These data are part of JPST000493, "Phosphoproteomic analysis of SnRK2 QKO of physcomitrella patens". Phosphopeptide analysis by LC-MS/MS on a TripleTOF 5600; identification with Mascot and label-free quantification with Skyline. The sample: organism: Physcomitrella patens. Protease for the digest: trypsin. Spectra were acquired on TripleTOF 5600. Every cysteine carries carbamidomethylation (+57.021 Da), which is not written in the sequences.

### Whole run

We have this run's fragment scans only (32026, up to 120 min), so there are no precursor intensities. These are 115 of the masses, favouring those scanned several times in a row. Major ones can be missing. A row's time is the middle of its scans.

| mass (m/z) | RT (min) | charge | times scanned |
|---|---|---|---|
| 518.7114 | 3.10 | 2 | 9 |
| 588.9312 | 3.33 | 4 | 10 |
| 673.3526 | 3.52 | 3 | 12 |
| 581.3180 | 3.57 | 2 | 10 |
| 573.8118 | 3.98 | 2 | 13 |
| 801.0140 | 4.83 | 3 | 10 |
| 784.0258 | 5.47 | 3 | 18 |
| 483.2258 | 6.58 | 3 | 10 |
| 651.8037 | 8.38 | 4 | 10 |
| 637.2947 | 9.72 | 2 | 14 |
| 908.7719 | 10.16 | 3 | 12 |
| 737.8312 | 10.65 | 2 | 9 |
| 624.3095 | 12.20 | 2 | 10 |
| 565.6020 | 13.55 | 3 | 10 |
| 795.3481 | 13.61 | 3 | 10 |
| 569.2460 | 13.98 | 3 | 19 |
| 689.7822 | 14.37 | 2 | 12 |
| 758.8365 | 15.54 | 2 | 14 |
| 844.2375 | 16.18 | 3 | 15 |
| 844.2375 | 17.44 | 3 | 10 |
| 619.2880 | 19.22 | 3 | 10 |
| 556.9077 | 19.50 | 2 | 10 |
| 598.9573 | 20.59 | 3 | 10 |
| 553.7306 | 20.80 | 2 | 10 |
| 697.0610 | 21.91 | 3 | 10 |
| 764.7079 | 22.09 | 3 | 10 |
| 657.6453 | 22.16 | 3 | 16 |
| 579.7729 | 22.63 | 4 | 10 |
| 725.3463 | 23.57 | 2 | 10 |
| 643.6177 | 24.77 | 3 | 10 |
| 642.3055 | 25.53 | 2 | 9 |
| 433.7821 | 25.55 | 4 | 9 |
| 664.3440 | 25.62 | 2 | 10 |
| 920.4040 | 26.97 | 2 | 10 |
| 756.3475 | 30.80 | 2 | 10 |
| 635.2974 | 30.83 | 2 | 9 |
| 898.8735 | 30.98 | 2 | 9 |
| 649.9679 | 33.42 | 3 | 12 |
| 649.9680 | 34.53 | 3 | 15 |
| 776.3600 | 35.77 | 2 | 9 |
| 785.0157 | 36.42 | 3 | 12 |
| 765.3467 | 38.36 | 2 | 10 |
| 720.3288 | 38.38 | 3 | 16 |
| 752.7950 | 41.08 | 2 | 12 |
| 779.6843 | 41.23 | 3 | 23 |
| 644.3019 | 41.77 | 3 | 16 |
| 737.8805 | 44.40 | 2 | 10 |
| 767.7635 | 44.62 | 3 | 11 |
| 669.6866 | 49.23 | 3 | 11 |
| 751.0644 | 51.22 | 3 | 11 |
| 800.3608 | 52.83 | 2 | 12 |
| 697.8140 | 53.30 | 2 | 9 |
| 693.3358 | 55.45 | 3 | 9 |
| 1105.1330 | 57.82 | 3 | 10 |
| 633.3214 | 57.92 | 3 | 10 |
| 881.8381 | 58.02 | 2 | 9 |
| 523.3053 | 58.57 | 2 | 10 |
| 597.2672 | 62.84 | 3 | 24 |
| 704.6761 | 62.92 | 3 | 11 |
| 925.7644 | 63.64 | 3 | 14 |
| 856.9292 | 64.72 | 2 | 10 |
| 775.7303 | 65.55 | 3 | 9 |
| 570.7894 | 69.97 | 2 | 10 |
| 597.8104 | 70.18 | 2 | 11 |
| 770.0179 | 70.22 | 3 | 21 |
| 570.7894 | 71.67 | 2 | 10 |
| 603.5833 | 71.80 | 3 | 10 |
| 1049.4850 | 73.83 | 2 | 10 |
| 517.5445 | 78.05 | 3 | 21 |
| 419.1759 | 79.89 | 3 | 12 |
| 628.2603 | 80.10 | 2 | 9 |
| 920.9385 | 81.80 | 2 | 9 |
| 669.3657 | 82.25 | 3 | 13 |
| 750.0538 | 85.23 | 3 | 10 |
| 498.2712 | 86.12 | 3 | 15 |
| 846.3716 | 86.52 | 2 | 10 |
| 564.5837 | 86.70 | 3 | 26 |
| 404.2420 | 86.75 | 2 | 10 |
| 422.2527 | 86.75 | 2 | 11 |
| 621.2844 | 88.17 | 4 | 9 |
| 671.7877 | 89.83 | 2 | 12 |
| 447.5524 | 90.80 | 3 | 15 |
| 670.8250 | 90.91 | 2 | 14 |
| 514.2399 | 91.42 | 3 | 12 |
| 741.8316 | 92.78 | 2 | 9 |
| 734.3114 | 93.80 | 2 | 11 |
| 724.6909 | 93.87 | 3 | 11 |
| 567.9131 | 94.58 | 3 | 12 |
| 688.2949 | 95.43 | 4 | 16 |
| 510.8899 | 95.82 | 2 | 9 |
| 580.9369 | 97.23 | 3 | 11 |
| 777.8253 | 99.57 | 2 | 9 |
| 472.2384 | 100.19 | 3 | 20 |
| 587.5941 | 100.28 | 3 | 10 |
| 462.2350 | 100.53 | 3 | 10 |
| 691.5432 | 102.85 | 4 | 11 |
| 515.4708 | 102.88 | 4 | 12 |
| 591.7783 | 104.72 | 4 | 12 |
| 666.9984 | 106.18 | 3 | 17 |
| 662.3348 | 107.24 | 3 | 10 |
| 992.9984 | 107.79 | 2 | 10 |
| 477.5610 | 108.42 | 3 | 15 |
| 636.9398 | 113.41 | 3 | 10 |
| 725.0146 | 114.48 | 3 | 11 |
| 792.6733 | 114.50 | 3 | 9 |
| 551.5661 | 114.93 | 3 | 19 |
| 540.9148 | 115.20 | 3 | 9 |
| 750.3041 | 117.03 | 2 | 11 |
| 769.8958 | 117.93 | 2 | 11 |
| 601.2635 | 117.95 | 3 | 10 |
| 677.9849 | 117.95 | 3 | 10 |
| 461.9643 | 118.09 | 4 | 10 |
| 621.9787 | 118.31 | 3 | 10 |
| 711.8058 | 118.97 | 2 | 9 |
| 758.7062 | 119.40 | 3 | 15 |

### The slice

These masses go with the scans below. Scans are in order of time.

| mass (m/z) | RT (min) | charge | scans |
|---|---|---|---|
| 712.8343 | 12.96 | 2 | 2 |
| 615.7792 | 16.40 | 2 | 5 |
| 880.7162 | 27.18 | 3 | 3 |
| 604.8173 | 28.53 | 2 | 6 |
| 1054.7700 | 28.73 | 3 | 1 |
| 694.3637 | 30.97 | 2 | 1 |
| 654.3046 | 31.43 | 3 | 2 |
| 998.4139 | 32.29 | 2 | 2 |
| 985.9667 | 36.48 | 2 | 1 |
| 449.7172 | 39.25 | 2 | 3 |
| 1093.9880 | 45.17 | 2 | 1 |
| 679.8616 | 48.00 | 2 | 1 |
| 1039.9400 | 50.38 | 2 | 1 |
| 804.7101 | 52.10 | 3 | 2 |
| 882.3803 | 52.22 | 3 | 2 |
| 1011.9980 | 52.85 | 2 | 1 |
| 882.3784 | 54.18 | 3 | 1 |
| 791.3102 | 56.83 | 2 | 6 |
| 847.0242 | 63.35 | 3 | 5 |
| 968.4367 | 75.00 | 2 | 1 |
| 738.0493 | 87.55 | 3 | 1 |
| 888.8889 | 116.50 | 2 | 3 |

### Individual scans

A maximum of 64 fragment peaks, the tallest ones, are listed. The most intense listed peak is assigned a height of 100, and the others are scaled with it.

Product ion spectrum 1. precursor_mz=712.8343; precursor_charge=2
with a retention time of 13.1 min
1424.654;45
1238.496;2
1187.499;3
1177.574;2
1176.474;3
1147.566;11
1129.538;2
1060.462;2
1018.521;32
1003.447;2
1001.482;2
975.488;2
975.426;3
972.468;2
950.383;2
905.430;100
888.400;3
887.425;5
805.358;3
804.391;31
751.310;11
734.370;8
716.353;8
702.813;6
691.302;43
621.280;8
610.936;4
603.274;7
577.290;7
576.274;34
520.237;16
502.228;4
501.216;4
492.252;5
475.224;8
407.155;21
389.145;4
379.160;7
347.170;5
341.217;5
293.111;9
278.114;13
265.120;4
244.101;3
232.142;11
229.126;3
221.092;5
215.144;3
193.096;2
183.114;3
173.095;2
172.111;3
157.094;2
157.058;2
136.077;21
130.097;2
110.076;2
Proposed sequence: GGYEITIDTQDGR (prob. 0.99)
Marked peaks:
imm(Y) 136.077
internal-GY-CO 193.096
internal-GY 221.092
y2+ 232.142
internal-YE-CO 265.120
b3+ 278.114
internal-YE 293.111
y3+ 347.170
a4+ 379.160
b4-H2O+ 389.145
b4+ 407.155
y4+ 475.224
b5-H2O+ 502.228
b5+ 520.237
y5+ 576.274
b6-H2O+ 603.274
b6+ 621.280
y6+ 691.302
b7-H2O+ 716.353
b7+ 734.370
y7+ 804.391
y8-H2O+ 887.425
y8-NH3+ 888.400
y8+ 905.430
y9-NH3+ 1001.482
y9+ 1018.521
y10-H2O+ 1129.538
y10+ 1147.566

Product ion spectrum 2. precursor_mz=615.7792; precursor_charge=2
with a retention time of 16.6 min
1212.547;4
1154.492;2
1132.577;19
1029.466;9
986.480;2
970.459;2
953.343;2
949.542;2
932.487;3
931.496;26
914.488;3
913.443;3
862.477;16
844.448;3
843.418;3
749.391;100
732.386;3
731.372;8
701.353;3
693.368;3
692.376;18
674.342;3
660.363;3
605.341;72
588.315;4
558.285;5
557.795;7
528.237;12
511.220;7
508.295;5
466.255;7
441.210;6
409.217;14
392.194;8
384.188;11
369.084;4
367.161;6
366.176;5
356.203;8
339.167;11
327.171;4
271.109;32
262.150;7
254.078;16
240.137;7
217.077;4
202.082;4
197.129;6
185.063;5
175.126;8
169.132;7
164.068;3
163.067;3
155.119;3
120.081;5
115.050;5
Proposed sequence: SNS[+79.9663]LGSPVFSR (prob. 0.99)
Marked peaks:
imm(F) 120.081
internal-PV-CO 169.132
internal-PV 197.129
b2+ 202.082
y2+ 262.150
b3+ 369.084
b4-H3PO4+ 384.188
y3-NH3+ 392.194
y3+ 409.217
b5-H3PO4+ 441.210
y9-H3PO4++ 466.255
y4+ 508.295
b6-H3PO4+ 528.237
y5-NH3+ 588.315
y5+ 605.341
y6+ 692.376
y7-H2O+ 731.372
y7+ 749.391
y8+ 862.477
y9-H3PO4+ 931.496
y9+ 1029.466

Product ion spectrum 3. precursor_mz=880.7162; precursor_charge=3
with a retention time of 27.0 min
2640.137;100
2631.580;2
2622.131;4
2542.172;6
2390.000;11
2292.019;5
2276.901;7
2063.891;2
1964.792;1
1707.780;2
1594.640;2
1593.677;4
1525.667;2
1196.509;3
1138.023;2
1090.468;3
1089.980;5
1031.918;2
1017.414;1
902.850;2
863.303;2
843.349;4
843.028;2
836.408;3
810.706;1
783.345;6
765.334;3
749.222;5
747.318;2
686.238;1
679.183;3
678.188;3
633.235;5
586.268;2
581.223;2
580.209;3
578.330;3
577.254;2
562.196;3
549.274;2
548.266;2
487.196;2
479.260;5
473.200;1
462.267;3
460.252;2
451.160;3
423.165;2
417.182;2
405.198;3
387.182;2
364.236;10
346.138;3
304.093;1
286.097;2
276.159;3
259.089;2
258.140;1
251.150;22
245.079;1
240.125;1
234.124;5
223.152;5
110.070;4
Proposed sequence: LHIDVEEISSTGEDRS[+79.9663]NTGDEEK (prob. 0.35); else LHIDVEEISS[+79.9663]TGEDRSNTGDEEK (prob. 0.15); else LHIDVEEIS[+79.9663]STGEDRSNTGDEEK (prob. 0.15); else LHIDVEEISSTGEDRSNT[+79.9663]GDEEK (prob. 0.10)
Marked peaks for the first candidate:
imm(H) 110.070
a2+ 223.152
b2+ 251.150
y2-H2O+ 258.140
y2+ 276.159
b3+ 364.236
y3-H2O+ 387.182
y3+ 405.198
b4+ 479.260
y5+ 577.254
b5+ 578.330
b7+ 836.408
y16++ 902.850
y18++ 1031.918
y20-H3PO4++ 1089.980
y15-H3PO4+ 1593.677
b18+ 2063.891
y20+ 2276.901
y21-H3PO4+ 2292.019
y21+ 2390.000
precursor+ 2640.137

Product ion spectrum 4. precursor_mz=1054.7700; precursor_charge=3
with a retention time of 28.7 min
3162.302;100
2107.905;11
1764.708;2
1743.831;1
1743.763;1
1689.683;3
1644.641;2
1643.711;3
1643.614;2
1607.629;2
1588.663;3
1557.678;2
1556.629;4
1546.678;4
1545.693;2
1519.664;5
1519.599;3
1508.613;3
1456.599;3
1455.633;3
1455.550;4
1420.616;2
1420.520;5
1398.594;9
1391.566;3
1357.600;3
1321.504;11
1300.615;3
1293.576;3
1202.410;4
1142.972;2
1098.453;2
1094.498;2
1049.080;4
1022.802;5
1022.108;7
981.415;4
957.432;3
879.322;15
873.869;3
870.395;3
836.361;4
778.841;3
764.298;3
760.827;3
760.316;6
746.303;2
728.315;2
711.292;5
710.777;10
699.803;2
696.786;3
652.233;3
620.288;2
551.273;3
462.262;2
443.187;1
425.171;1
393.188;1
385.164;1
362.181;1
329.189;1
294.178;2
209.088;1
Proposed sequence: HGTESDHDPETDVVSTGPVM[+15.9949]SS[+79.9663]YSQEFK (prob. 0.45); else HGTESDHDPETDVVSTGPVM[+15.9949]SSYS[+79.9663]QEFK (prob. 0.40); else HGTESDHDPETDVVSTGPVM[+15.9949]S[+79.9663]SYSQEFK (prob. 0.10)
Marked peaks for the first candidate:
y2+ 294.178
b4+ 425.171
y4+ 551.273
b12-H2O++ 652.233
b13++ 710.777
b14++ 760.316
b7+ 764.298
y7-H3PO4+ 870.395
b17-H2O++ 873.869
b8+ 879.322
y8-H3PO4+ 957.432
precursor-H3PO4+++ 1022.108
precursor-NH3+++ 1049.080
b12+ 1321.504
y12-H3PO4+ 1357.600
b27++ 1508.613
b14+ 1519.599
y14-H3PO4+ 1545.693
y13+ 1556.629
b15-H2O+ 1588.663
b16-H2O+ 1689.683
y16-H3PO4+ 1743.831
b17+ 1764.708
b20+ 2107.905

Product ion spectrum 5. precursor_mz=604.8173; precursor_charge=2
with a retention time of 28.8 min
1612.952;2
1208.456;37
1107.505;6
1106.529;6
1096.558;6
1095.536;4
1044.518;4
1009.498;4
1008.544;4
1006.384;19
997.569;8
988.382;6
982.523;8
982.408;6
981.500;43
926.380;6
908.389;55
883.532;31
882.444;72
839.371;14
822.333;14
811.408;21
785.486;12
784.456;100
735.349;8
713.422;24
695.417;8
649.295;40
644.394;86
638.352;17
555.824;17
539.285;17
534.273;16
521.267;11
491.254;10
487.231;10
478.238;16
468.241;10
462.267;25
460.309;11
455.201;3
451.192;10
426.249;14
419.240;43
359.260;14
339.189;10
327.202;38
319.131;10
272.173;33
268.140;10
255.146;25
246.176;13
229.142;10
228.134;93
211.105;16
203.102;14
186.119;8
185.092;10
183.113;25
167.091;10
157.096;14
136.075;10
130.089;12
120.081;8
Proposed sequence: LNVAS[+79.9663]PSTLVK (prob. 0.99)
Marked peaks:
internal-PS-CO 157.096
internal-PS 185.092
b2-NH3+ 211.105
b2+ 228.134
b3+ 327.202
y3+ 359.260
y4+ 460.309
y9++ 491.254
precursor-H3PO4++ 555.824
y6+ 644.394
y7-H3PO4+ 713.422
y8-H3PO4+ 784.456
y7+ 811.408
y8+ 882.444
y9-H3PO4+ 883.532
y9+ 981.500
y10-H3PO4+ 997.569
b10-H2O+ 1044.518
y10+ 1095.536

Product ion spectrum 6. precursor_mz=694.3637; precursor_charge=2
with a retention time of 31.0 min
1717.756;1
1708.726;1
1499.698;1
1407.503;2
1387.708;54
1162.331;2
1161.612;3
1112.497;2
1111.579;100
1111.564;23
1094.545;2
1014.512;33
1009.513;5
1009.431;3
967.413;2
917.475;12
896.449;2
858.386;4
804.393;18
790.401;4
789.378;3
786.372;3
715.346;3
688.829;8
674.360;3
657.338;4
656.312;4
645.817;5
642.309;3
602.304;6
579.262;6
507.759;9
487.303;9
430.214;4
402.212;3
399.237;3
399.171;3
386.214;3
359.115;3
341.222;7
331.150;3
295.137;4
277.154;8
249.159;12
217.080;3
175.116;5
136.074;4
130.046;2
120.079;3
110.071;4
Proposed sequence: YLPPLSDDQIAR (prob. 0.99)
Marked peaks:
imm(Y) 136.074
y1+ 175.116
a2+ 249.159
b2+ 277.154
y4+ 487.303
y9++ 507.759
y7-H2O+ 786.372
y7+ 804.393
y8+ 917.475
y9+ 1014.512
y10-NH3+ 1094.545
y10+ 1111.579

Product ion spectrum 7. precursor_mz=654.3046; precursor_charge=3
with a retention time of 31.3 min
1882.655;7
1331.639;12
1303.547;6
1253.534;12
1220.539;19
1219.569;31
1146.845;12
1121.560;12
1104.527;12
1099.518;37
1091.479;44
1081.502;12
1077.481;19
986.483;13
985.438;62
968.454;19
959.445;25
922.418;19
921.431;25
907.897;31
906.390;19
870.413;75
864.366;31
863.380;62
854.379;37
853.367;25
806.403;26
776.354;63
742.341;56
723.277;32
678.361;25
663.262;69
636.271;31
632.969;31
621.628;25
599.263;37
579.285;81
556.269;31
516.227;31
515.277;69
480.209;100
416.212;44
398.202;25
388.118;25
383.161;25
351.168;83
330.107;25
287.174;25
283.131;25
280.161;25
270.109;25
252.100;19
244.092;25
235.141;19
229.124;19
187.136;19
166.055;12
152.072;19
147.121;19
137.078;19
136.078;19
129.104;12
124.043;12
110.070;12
Proposed sequence: KEEEM[+15.9949]ISLDQYVEGM[+15.9949]K (prob. 0.90)
Marked peaks:
y1-H2O+ 129.104
imm(Y) 136.078
internal-DQ 244.092
y3+ 351.168
y4-CH4SO+ 416.212
y4+ 480.209
b4+ 516.227
y5+ 579.285
b5-CH4SO+ 599.263
precursor-CH4SO+++ 632.969
b5+ 663.262
y6+ 742.341
b6+ 776.354
y7-CH4SO+ 806.403
y7-NH3+ 853.367
b7+ 863.380
y7+ 870.413
b15++ 907.897
y8-CH4SO+ 921.431
b8-NH3+ 959.445
y8+ 985.438
y9-NH3+ 1081.502
b9+ 1091.479
b10+ 1219.569

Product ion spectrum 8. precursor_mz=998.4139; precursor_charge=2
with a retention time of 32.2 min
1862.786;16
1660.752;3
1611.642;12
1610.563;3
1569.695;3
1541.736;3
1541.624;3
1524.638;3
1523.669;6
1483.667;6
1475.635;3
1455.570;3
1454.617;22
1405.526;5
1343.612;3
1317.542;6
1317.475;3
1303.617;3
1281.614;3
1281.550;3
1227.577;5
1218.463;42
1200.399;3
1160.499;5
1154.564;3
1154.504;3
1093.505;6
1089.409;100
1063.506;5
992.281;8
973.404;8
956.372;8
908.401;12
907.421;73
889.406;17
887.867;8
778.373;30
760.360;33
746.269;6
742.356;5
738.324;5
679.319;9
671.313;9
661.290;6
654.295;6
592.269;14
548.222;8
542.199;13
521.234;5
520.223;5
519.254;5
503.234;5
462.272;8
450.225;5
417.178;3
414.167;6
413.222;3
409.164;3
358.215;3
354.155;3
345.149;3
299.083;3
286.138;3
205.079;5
Proposed sequence: FGASSAASVEPSS[+79.9663]PVSSYAD (prob. 0.80); else FGASSAASVEPS[+79.9663]SPVSSYAD (prob. 0.15)
Marked peaks for the first candidate:
y2+ 205.079
b4-H2O+ 345.149
b6-H2O+ 503.234
b6+ 521.234
y5+ 542.199
b7+ 592.269
b8-H2O+ 661.290
y7+ 738.324
b9-H2O+ 760.360
b9+ 778.373
b10-H2O+ 889.406
b10+ 907.421
y10+ 1089.409
b13-H3PO4+ 1160.499
y11+ 1218.463
y12+ 1317.542
b15+ 1454.617
b16-H2O+ 1523.669
b16+ 1541.624
b19+ 1862.786

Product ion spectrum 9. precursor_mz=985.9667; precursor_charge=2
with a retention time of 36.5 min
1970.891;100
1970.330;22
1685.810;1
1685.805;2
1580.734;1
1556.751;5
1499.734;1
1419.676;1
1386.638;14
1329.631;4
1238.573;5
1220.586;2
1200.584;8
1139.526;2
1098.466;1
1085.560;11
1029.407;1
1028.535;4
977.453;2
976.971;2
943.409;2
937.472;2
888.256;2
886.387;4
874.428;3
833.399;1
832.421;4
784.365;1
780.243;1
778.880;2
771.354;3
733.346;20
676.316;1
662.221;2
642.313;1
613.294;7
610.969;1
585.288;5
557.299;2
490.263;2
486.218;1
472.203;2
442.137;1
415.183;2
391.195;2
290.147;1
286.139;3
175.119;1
Proposed sequence: DAVEGLGEDGPVVGGEVTDR (prob. 0.99)
Marked peaks:
y1+ 175.119
b3+ 286.139
y2+ 290.147
y3+ 391.195
b4+ 415.183
b5+ 472.203
y4+ 490.263
b6+ 585.288
b7+ 642.313
y6+ 676.316
y7+ 733.346
b8+ 771.354
y16++ 778.880
y8+ 832.421
b9+ 886.387
b10+ 943.409
precursor-H2O++ 976.971
precursor-NH3++ 977.453
y10+ 1028.535
y11+ 1085.560
b12+ 1139.526
y12+ 1200.584
b13-H2O+ 1220.586
b13+ 1238.573
y13+ 1329.631
y14+ 1386.638
y15+ 1499.734
y16+ 1556.751
b17+ 1580.734
y17+ 1685.805

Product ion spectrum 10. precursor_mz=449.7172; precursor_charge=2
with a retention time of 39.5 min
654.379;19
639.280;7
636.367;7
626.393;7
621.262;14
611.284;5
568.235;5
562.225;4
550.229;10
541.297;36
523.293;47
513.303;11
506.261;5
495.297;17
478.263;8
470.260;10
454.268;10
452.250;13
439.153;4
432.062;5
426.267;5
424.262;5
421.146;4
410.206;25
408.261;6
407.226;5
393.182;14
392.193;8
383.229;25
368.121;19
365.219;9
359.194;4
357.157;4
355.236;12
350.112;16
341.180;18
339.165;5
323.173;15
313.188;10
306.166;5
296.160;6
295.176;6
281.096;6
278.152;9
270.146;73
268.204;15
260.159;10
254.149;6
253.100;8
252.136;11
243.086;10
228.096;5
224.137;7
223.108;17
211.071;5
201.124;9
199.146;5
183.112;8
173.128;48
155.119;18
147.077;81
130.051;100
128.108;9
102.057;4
Proposed sequence: SIS[+79.9663]ISAIQ (prob. 0.50); else S[+79.9663]ISISAIQ (prob. 0.45)
Marked peaks for the first candidate:
y1-NH3+ 130.051
y1+ 147.077
a2+ 173.128
b2-H2O+ 183.112
b2+ 201.124
y2+ 260.159
b3-H3PO4+ 270.146
y3-H2O+ 313.188
b3-H2O+ 350.112
b3+ 368.121
b4-H3PO4+ 383.229
b5-H3PO4+ 470.260
y5-H2O+ 513.303
b6-H3PO4+ 541.297
b5-H2O+ 550.229
b5+ 568.235
a6+ 611.284
b6-H2O+ 621.262
b6+ 639.280
b7-H3PO4+ 654.379

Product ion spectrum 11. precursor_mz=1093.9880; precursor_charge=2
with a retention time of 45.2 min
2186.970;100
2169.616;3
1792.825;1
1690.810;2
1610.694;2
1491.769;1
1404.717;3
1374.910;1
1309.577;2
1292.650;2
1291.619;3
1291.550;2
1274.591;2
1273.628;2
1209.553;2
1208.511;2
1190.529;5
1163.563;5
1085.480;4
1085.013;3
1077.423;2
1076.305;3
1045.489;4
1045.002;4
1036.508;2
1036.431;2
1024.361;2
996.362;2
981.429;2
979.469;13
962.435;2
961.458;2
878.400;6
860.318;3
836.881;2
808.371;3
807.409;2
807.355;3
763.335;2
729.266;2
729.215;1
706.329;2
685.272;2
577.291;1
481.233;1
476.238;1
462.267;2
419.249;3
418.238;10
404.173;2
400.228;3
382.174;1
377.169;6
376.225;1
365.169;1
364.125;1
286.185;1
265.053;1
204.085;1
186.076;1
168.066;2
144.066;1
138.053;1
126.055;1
Proposed sequence: ESNS[+79.9663]PTSLQAITATETVDDK (prob. 0.85); else ES[+79.9663]NSPTSLQAITATETVDDK (prob. 0.05)
Marked peaks for the first candidate:
y3+ 377.169
y4+ 476.238
y5+ 577.291
b7-H3PO4+ 685.272
y6+ 706.329
y8+ 878.400
y9-H2O+ 961.458
y9-NH3+ 962.435
y9+ 979.469
precursor-H3PO4++ 1045.002
b10-H2O+ 1077.423
precursor-NH3++ 1085.480
y11+ 1163.563
b11-H2O+ 1190.529
b11+ 1208.511
y12-H2O+ 1273.628
y12-NH3+ 1274.591
b12-H2O+ 1291.550
y12+ 1291.619
b12+ 1309.577
y13+ 1404.717
y14+ 1491.769
b15+ 1610.694
b17-H2O+ 1792.825
precursor+ 2186.970

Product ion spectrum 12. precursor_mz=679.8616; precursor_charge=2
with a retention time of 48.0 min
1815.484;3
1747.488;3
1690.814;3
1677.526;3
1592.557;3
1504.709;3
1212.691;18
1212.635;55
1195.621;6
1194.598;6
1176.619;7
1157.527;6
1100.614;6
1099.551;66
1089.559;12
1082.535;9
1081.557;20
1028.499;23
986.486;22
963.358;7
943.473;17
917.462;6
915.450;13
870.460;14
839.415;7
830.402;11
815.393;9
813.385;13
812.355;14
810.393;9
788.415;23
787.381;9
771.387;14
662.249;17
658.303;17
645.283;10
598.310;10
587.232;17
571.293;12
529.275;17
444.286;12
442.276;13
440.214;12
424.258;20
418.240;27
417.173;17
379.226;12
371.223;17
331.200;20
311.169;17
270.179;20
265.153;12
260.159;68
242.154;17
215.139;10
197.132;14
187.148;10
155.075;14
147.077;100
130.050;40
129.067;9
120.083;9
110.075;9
Proposed sequence: GVITAEDTQLAIQ (prob. 0.99)
Marked peaks:
y1-H2O+ 129.067
y1-NH3+ 130.050
y1+ 147.077
internal-IT 215.139
y2+ 260.159
b3+ 270.179
y3+ 331.200
b4+ 371.223
b5-H2O+ 424.258
y4+ 444.286
y7-NH3+ 771.387
b8+ 787.381
y7+ 788.415
b9+ 915.450
y8+ 917.462
b11-H2O+ 1081.557
b11-NH3+ 1082.535
y10+ 1089.559
b11+ 1099.551
b12-NH3+ 1195.621
b12+ 1212.635

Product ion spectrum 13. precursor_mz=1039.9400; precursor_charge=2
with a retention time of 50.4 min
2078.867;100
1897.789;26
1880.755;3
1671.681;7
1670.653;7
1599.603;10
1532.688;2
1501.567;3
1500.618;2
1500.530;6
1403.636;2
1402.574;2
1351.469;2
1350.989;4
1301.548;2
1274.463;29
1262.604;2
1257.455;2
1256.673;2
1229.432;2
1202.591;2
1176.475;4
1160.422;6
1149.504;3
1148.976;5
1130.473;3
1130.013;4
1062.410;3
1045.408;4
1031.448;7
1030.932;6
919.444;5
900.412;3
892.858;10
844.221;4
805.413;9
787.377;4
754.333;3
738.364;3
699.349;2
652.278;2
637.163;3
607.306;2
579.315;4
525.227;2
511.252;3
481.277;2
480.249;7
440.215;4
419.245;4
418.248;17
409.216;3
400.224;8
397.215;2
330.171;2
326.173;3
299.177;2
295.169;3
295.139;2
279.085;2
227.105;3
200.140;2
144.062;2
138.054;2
Proposed sequence: GDIYS[+79.9663]DSRADNPEVANIY (prob. 0.45); else GDIYSDS[+79.9663]RADNPEVANIY (prob. 0.40); else GDIY[+79.9663]SDSRADNPEVANIY (prob. 0.05)
Marked peaks for the first candidate:
y2+ 295.169
internal-PEV 326.173
y3+ 409.216
internal-NPEV 440.215
y4+ 480.249
internal-PEVAN 511.252
y5+ 579.315
y7+ 805.413
b16++ 892.858
b17-H3PO4++ 900.412
y8+ 919.444
precursor-H2O++ 1030.932
b9+ 1045.408
b10+ 1160.422
b11-H3PO4+ 1176.475
b11-NH3+ 1257.455
b11+ 1274.463
b13-H3PO4+ 1402.574
y14-H3PO4+ 1532.688
b14+ 1599.603
b15+ 1670.653
b17-NH3+ 1880.755
b17+ 1897.789
precursor+ 2078.867

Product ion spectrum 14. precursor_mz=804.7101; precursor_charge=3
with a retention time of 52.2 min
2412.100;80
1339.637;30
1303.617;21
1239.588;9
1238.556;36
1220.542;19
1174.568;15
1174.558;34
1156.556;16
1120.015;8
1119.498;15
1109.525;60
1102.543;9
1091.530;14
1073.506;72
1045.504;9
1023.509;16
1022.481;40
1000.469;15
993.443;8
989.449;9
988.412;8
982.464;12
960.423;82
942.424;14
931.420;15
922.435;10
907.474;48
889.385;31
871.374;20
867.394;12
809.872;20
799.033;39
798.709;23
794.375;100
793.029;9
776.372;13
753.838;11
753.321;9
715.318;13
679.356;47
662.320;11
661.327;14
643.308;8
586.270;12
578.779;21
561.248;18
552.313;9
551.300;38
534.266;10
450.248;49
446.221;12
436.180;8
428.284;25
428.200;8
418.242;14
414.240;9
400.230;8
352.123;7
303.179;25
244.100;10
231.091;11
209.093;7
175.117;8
Proposed sequence: KGDLGDESSALTESDLDQTFQR (prob. 0.99)
Marked peaks:
y1+ 175.117
y2+ 303.179
b4+ 414.240
y3+ 450.248
y4-NH3+ 534.266
y4+ 551.300
b12-H2O++ 578.779
b13-H2O++ 643.308
y5-NH3+ 662.320
y5+ 679.356
b7+ 715.318
b15++ 753.321
y6-H2O+ 776.372
y6+ 794.375
precursor-H2O+++ 798.709
precursor-NH3+++ 799.033
b16++ 809.872
b17++ 867.394
b9-H2O+ 871.374
b9+ 889.385
y7+ 907.474
b18++ 931.420
b10-H2O+ 942.424
b10+ 960.423
y8+ 1022.481
b11+ 1073.506
y9-H2O+ 1091.530
y9+ 1109.525
b21++ 1119.498
b12-H2O+ 1156.556
b12+ 1174.558
y10-H2O+ 1220.542
y10+ 1238.556
b13+ 1303.617
y11+ 1339.637
precursor+ 2412.100

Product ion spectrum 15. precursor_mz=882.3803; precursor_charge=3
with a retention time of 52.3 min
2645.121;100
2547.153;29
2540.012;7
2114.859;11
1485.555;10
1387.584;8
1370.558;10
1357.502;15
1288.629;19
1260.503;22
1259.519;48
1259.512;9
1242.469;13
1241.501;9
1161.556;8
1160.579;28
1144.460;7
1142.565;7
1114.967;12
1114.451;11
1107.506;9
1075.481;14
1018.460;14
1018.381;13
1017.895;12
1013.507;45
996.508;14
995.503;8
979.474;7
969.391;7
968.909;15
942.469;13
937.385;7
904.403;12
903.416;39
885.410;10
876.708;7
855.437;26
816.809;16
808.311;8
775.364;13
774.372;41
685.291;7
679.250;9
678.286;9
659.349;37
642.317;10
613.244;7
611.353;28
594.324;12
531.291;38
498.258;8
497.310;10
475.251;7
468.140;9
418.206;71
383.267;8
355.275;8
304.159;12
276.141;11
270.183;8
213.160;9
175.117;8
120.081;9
Proposed sequence: LVGINNPM[+15.9949]SAFQDS[+79.9663]GDEDQINER (prob. 0.98)
Marked peaks:
imm(F) 120.081
y1+ 175.117
b2+ 213.160
b3+ 270.183
y2+ 304.159
b4+ 383.267
y3+ 418.206
b5+ 497.310
y4+ 531.291
b6-NH3+ 594.324
b6+ 611.353
y5-NH3+ 642.317
y5+ 659.349
y11++ 679.250
y6+ 774.372
y13-NH3++ 808.311
y13++ 816.809
b8+ 855.437
precursor-NH3+++ 876.708
y7-H2O+ 885.410
y7+ 903.416
b9+ 942.469
y17-H3PO4++ 968.909
b10-H2O+ 995.503
b10+ 1013.507
y17++ 1017.895
y8+ 1018.460
y9+ 1075.481
b11-H2O+ 1142.565
b11+ 1160.579
y10+ 1242.469
y11-H3PO4+ 1259.512
b12+ 1288.629
y11+ 1357.502
y12-H3PO4+ 1387.584
y12+ 1485.555
b19+ 2114.859
precursor+ 2645.121

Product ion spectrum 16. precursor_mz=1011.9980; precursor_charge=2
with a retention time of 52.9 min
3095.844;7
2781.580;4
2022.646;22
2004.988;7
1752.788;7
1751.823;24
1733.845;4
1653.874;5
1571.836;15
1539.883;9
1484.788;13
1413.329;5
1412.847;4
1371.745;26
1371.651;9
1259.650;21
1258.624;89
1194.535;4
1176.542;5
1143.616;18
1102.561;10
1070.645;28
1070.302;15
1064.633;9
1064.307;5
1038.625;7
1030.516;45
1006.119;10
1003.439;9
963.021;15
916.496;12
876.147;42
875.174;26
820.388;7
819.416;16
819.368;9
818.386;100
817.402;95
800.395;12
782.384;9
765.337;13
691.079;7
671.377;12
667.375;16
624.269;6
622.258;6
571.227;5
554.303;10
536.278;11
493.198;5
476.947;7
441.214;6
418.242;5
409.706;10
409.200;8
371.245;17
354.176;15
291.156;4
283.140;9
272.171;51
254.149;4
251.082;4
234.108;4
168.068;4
Proposed sequence: VNS[+79.9663]ASLIDINSGTGATAVPR (prob. 0.95)
Marked peaks:
y2+ 272.171
b3-H3PO4+ 283.140
b4-H3PO4+ 354.176
y3+ 371.245
b5-H3PO4+ 441.214
b6-H3PO4+ 554.303
b7-H3PO4+ 667.375
y7+ 671.377
y10+ 916.496
precursor-H3PO4++ 963.021
y11+ 1030.516
y12+ 1143.616
b11-H2O+ 1176.542
b11+ 1194.535
y13+ 1258.624
y14+ 1371.745
y15+ 1484.788
y16+ 1571.836
b18-H3PO4+ 1653.874
b18-H2O+ 1733.845
b18+ 1751.823

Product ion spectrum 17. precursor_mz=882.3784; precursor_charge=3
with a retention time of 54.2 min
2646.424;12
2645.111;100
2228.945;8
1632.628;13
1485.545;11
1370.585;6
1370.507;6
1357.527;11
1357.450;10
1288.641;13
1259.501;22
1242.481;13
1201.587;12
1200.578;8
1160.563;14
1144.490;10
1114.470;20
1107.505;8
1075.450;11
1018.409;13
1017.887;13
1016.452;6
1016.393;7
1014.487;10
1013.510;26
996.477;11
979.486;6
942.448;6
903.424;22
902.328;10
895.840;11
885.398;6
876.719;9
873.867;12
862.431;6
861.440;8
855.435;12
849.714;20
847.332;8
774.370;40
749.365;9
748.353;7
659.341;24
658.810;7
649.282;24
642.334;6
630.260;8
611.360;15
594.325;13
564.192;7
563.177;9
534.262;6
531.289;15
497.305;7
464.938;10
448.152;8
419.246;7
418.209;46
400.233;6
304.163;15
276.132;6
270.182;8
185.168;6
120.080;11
Same precursor as scan 15, but 2 min later. Recurring here: scan 15's y3+, y4+, y5+, y6+, y7+, y10+, y12+ and y17++.
Proposed sequence: LVGINNPM[+15.9949]SAFQDS[+79.9663]GDEDQINER (prob. 0.98)
Marked peaks:
imm(F) 120.080
a2+ 185.168
b3+ 270.182
internal-FQ 276.132
y2+ 304.163
y3+ 418.209
b5+ 497.305
y4+ 531.289
b6-NH3+ 594.325
b6+ 611.360
y11-H3PO4++ 630.260
y5+ 659.341
y6+ 774.370
precursor-H3PO4+++ 849.714
b8+ 855.435
precursor-NH3+++ 876.719
y7-H2O+ 885.398
y15++ 895.840
y7+ 903.424
b10-NH3+ 996.477
b10+ 1013.510
y17++ 1017.887
y9+ 1075.450
y10-H3PO4+ 1144.490
b11+ 1160.563
y10+ 1242.481
y11-H3PO4+ 1259.501
b12+ 1288.641
y12+ 1485.545
y13+ 1632.628
precursor+ 2645.111

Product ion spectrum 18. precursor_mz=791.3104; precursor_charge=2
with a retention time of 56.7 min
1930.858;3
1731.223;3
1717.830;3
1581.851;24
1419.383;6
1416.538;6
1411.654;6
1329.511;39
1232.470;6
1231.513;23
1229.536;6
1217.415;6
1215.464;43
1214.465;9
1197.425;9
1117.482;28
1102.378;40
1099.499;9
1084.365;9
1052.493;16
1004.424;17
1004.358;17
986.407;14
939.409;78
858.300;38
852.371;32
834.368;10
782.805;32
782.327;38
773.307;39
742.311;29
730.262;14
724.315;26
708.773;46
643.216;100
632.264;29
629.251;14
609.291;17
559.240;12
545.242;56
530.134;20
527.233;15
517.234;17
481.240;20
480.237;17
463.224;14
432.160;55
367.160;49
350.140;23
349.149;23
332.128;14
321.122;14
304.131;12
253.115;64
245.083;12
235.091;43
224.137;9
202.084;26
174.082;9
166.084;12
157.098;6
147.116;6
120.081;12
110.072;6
Proposed sequence: S[+79.9663]M[+15.9949]SQLSQDEINSF (prob. 0.70); else SM[+15.9949]S[+79.9663]QLSQDEINSF (prob. 0.30)
Marked peaks for the first candidate:
imm(F) 120.081
y1+ 166.084
internal-NS 202.084
y2+ 253.115
y3-H2O+ 349.149
y3-NH3+ 350.140
y3+ 367.160
b4-H3PO4+ 432.160
y4-NH3+ 463.224
y4+ 480.237
b4+ 530.134
b5-H3PO4+ 545.242
y5+ 609.291
b6-H3PO4+ 632.264
b5+ 643.216
y6+ 724.315
b6+ 730.262
precursor-H3PO4++ 742.311
precursor-NH3++ 782.805
y7-H2O+ 834.368
y7+ 852.371
b7+ 858.300
y8+ 939.409
y9+ 1052.493
b9-H2O+ 1084.365
b9+ 1102.378
b10-H3PO4+ 1117.482
b10+ 1215.464
b11-H3PO4+ 1231.513
b11+ 1329.511
b12+ 1416.538

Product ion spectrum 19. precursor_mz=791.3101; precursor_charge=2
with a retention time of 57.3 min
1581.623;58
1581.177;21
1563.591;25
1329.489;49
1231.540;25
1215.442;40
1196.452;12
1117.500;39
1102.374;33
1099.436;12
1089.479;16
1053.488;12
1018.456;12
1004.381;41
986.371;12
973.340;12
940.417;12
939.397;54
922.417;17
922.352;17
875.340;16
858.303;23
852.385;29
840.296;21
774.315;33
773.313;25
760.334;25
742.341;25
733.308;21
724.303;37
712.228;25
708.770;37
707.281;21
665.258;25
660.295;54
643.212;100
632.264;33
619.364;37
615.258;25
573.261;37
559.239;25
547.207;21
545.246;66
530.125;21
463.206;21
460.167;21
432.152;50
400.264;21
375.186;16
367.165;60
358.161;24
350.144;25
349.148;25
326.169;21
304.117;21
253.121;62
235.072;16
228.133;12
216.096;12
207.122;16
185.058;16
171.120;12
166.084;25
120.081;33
Proposed sequence: SM[+15.9949]S[+79.9663]QLSQDEINSF (prob. 0.85); else S[+79.9663]M[+15.9949]SQLSQDEINSF (prob. 0.10)
Marked peaks for the first candidate:
imm(F) 120.081
y1+ 166.084
internal-SQ 216.096
internal-IN 228.133
b2+ 235.072
y2+ 253.121
y3-H2O+ 349.148
internal-DEI 358.161
y3+ 367.165
b4-H3PO4+ 432.152
internal-SQDE 460.167
b4+ 530.125
b5-H3PO4+ 545.246
b6-H3PO4+ 632.264
b5+ 643.212
y6-NH3+ 707.281
b6-H2O+ 712.228
y6+ 724.303
b7-H3PO4+ 760.334
b7-H2O+ 840.296
y7+ 852.385
b7+ 858.303
b8-H3PO4+ 875.340
y8+ 939.397
b8+ 973.340
b9-H3PO4+ 1004.381
b9+ 1102.374
b10-H3PO4+ 1117.500
b10+ 1215.442
b11-H3PO4+ 1231.540
b11+ 1329.489

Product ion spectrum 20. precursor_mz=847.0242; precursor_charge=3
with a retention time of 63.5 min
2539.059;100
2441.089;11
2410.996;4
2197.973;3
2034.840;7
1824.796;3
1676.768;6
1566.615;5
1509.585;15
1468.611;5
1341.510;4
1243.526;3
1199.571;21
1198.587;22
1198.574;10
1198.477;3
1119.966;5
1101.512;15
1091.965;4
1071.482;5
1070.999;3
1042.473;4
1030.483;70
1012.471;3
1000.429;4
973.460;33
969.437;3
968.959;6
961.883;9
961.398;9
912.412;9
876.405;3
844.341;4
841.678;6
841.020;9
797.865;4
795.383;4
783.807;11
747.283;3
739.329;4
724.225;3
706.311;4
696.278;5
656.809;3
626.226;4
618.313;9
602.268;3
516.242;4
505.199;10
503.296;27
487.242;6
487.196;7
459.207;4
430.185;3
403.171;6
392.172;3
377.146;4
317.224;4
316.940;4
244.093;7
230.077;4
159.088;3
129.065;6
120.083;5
Proposed sequence: GADGGFIM[+15.9949]SAS[+79.9663]HNPAGPEEDWGIK (prob. 0.65); else GADGGFIM[+15.9949]S[+79.9663]ASHNPAGPEEDWGIK (prob. 0.30)
Marked peaks for the first candidate:
imm(F) 120.083
b2+ 129.065
internal-DGG 230.077
b3+ 244.093
y3+ 317.224
internal-DGGF 377.146
b6-H2O+ 487.196
y8++ 487.242
y4+ 503.296
b6+ 505.199
y5+ 618.313
y12++ 656.809
b15-H3PO4++ 706.311
b16++ 783.807
y15-H3PO4++ 795.383
precursor-H2O+++ 841.020
y7+ 876.405
y17-H3PO4++ 912.412
y17++ 961.398
y18-H3PO4++ 968.959
y8+ 973.460
y9-H2O+ 1012.471
y9+ 1030.483
y19-H3PO4++ 1042.473
y20-H3PO4++ 1070.999
y10+ 1101.512
y20++ 1119.966
y11+ 1198.574
b13-H3PO4+ 1243.526
b13+ 1341.510
b16-H3PO4+ 1468.611
b15+ 1509.585
b16+ 1566.615
y16-H3PO4+ 1676.768
y18+ 2034.840
y21-H3PO4+ 2197.973
y22+ 2410.996
precursor+ 2539.059

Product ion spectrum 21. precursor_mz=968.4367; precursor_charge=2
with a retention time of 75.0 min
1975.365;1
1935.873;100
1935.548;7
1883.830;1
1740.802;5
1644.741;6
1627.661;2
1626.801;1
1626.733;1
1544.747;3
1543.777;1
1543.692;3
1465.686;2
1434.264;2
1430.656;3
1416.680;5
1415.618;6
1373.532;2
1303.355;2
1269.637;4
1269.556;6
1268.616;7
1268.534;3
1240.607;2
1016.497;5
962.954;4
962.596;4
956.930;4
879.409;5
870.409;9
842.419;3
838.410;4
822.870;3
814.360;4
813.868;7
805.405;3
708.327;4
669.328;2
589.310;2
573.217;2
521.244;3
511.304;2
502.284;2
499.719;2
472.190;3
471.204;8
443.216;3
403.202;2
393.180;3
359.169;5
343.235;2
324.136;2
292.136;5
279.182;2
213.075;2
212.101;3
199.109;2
Proposed sequence: HADFPGSNNGTGLFQTIC (prob. 0.85)
Marked peaks:
y2+ 292.136
b3+ 324.136
y3+ 393.180
b4+ 471.204
y4+ 521.244
b14++ 708.327
b16-H2O++ 813.868
b16-NH3++ 814.360
b16++ 822.870
y7+ 838.410
b17-H2O++ 870.409
b17++ 879.409
b14+ 1415.618
y14+ 1465.686
b15+ 1543.692
b16-H2O+ 1626.733
b16+ 1644.741
b17-NH3+ 1740.802
precursor+ 1935.873

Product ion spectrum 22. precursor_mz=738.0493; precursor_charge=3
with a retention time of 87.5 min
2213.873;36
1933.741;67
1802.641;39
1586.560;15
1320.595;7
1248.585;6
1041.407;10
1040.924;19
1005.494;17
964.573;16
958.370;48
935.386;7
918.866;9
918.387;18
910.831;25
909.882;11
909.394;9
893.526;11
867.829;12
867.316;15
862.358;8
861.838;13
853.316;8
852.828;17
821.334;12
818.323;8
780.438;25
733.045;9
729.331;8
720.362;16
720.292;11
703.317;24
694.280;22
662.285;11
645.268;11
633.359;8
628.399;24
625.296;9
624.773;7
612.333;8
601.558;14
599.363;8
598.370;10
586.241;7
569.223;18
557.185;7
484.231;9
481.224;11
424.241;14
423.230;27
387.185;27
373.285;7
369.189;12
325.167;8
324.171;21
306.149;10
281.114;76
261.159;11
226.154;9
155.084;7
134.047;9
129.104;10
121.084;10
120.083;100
Proposed sequence: SVHVPLFIANEDM[+15.9949]DPGTLIK (prob. 0.90)
Marked peaks:
imm(F) 120.083
b3+ 324.171
y3+ 373.285
b4+ 423.230
y6+ 628.399
b6+ 633.359
b7+ 780.438
b8+ 893.526
b9+ 964.573
y9+ 1005.494
y11+ 1248.585

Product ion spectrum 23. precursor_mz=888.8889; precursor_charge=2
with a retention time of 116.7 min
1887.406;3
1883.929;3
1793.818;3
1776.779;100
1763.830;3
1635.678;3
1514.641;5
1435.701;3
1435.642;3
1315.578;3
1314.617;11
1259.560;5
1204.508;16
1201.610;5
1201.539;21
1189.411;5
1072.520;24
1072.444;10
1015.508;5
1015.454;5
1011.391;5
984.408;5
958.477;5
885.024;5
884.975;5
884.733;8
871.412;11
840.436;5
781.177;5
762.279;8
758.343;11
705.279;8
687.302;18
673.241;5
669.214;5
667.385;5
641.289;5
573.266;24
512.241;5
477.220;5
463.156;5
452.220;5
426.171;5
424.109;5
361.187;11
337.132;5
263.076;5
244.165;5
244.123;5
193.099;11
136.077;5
Proposed sequence: DM[+15.9949]AELEGGSIANPDEGR (prob. 0.99)
Marked peaks:
y3+ 361.187
b4+ 463.156
y5+ 573.266
y6+ 687.302
b6+ 705.279
y7+ 758.343
y8+ 871.412
y9+ 958.477
b11-H2O+ 1072.444
y11+ 1072.520
y12+ 1201.539
b12+ 1204.508
y13+ 1314.617
precursor+ 1776.779

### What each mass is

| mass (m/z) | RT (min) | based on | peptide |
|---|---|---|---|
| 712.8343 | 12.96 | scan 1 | GGYEITIDTQDGR |
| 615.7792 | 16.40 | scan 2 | SNS[+79.9663]LGSPVFSR |
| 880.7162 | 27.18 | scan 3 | LHIDVEEISSTGEDRS[+79.9663]NTGDEEK (only a guess) |
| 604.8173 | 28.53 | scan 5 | LNVAS[+79.9663]PSTLVK |
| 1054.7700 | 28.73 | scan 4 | HGTESDHDPETDVVSTGPVM[+15.9949]SS[+79.9663]YSQEFK (site uncertain) |
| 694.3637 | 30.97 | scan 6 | YLPPLSDDQIAR |
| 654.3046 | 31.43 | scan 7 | KEEEM[+15.9949]ISLDQYVEGM[+15.9949]K |
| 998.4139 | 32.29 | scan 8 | FGASSAASVEPSS[+79.9663]PVSSYAD (site uncertain) |
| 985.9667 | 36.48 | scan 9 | DAVEGLGEDGPVVGGEVTDR |
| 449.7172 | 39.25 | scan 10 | SIS[+79.9663]ISAIQ (site uncertain) |
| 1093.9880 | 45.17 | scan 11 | ESNS[+79.9663]PTSLQAITATETVDDK (site uncertain) |
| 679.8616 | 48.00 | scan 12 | GVITAEDTQLAIQ |
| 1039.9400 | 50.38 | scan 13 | GDIYS[+79.9663]DSRADNPEVANIY (site uncertain) |
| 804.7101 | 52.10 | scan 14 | KGDLGDESSALTESDLDQTFQR |
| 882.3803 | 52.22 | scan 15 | LVGINNPM[+15.9949]SAFQDS[+79.9663]GDEDQINER |
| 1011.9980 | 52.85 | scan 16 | VNS[+79.9663]ASLIDINSGTGATAVPR |
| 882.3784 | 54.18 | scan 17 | LVGINNPM[+15.9949]SAFQDS[+79.9663]GDEDQINER |
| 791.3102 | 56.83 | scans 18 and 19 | SM[+15.9949]S[+79.9663]QLSQDEINSF (site uncertain) |
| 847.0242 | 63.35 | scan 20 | GADGGFIM[+15.9949]SAS[+79.9663]HNPAGPEEDWGIK (site uncertain) |
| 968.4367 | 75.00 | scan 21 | HADFPGSNNGTGLFQTIC |
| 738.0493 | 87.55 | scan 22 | SVHVPLFIANEDM[+15.9949]DPGTLIK |
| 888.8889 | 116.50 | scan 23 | DM[+15.9949]AELEGGSIANPDEGR |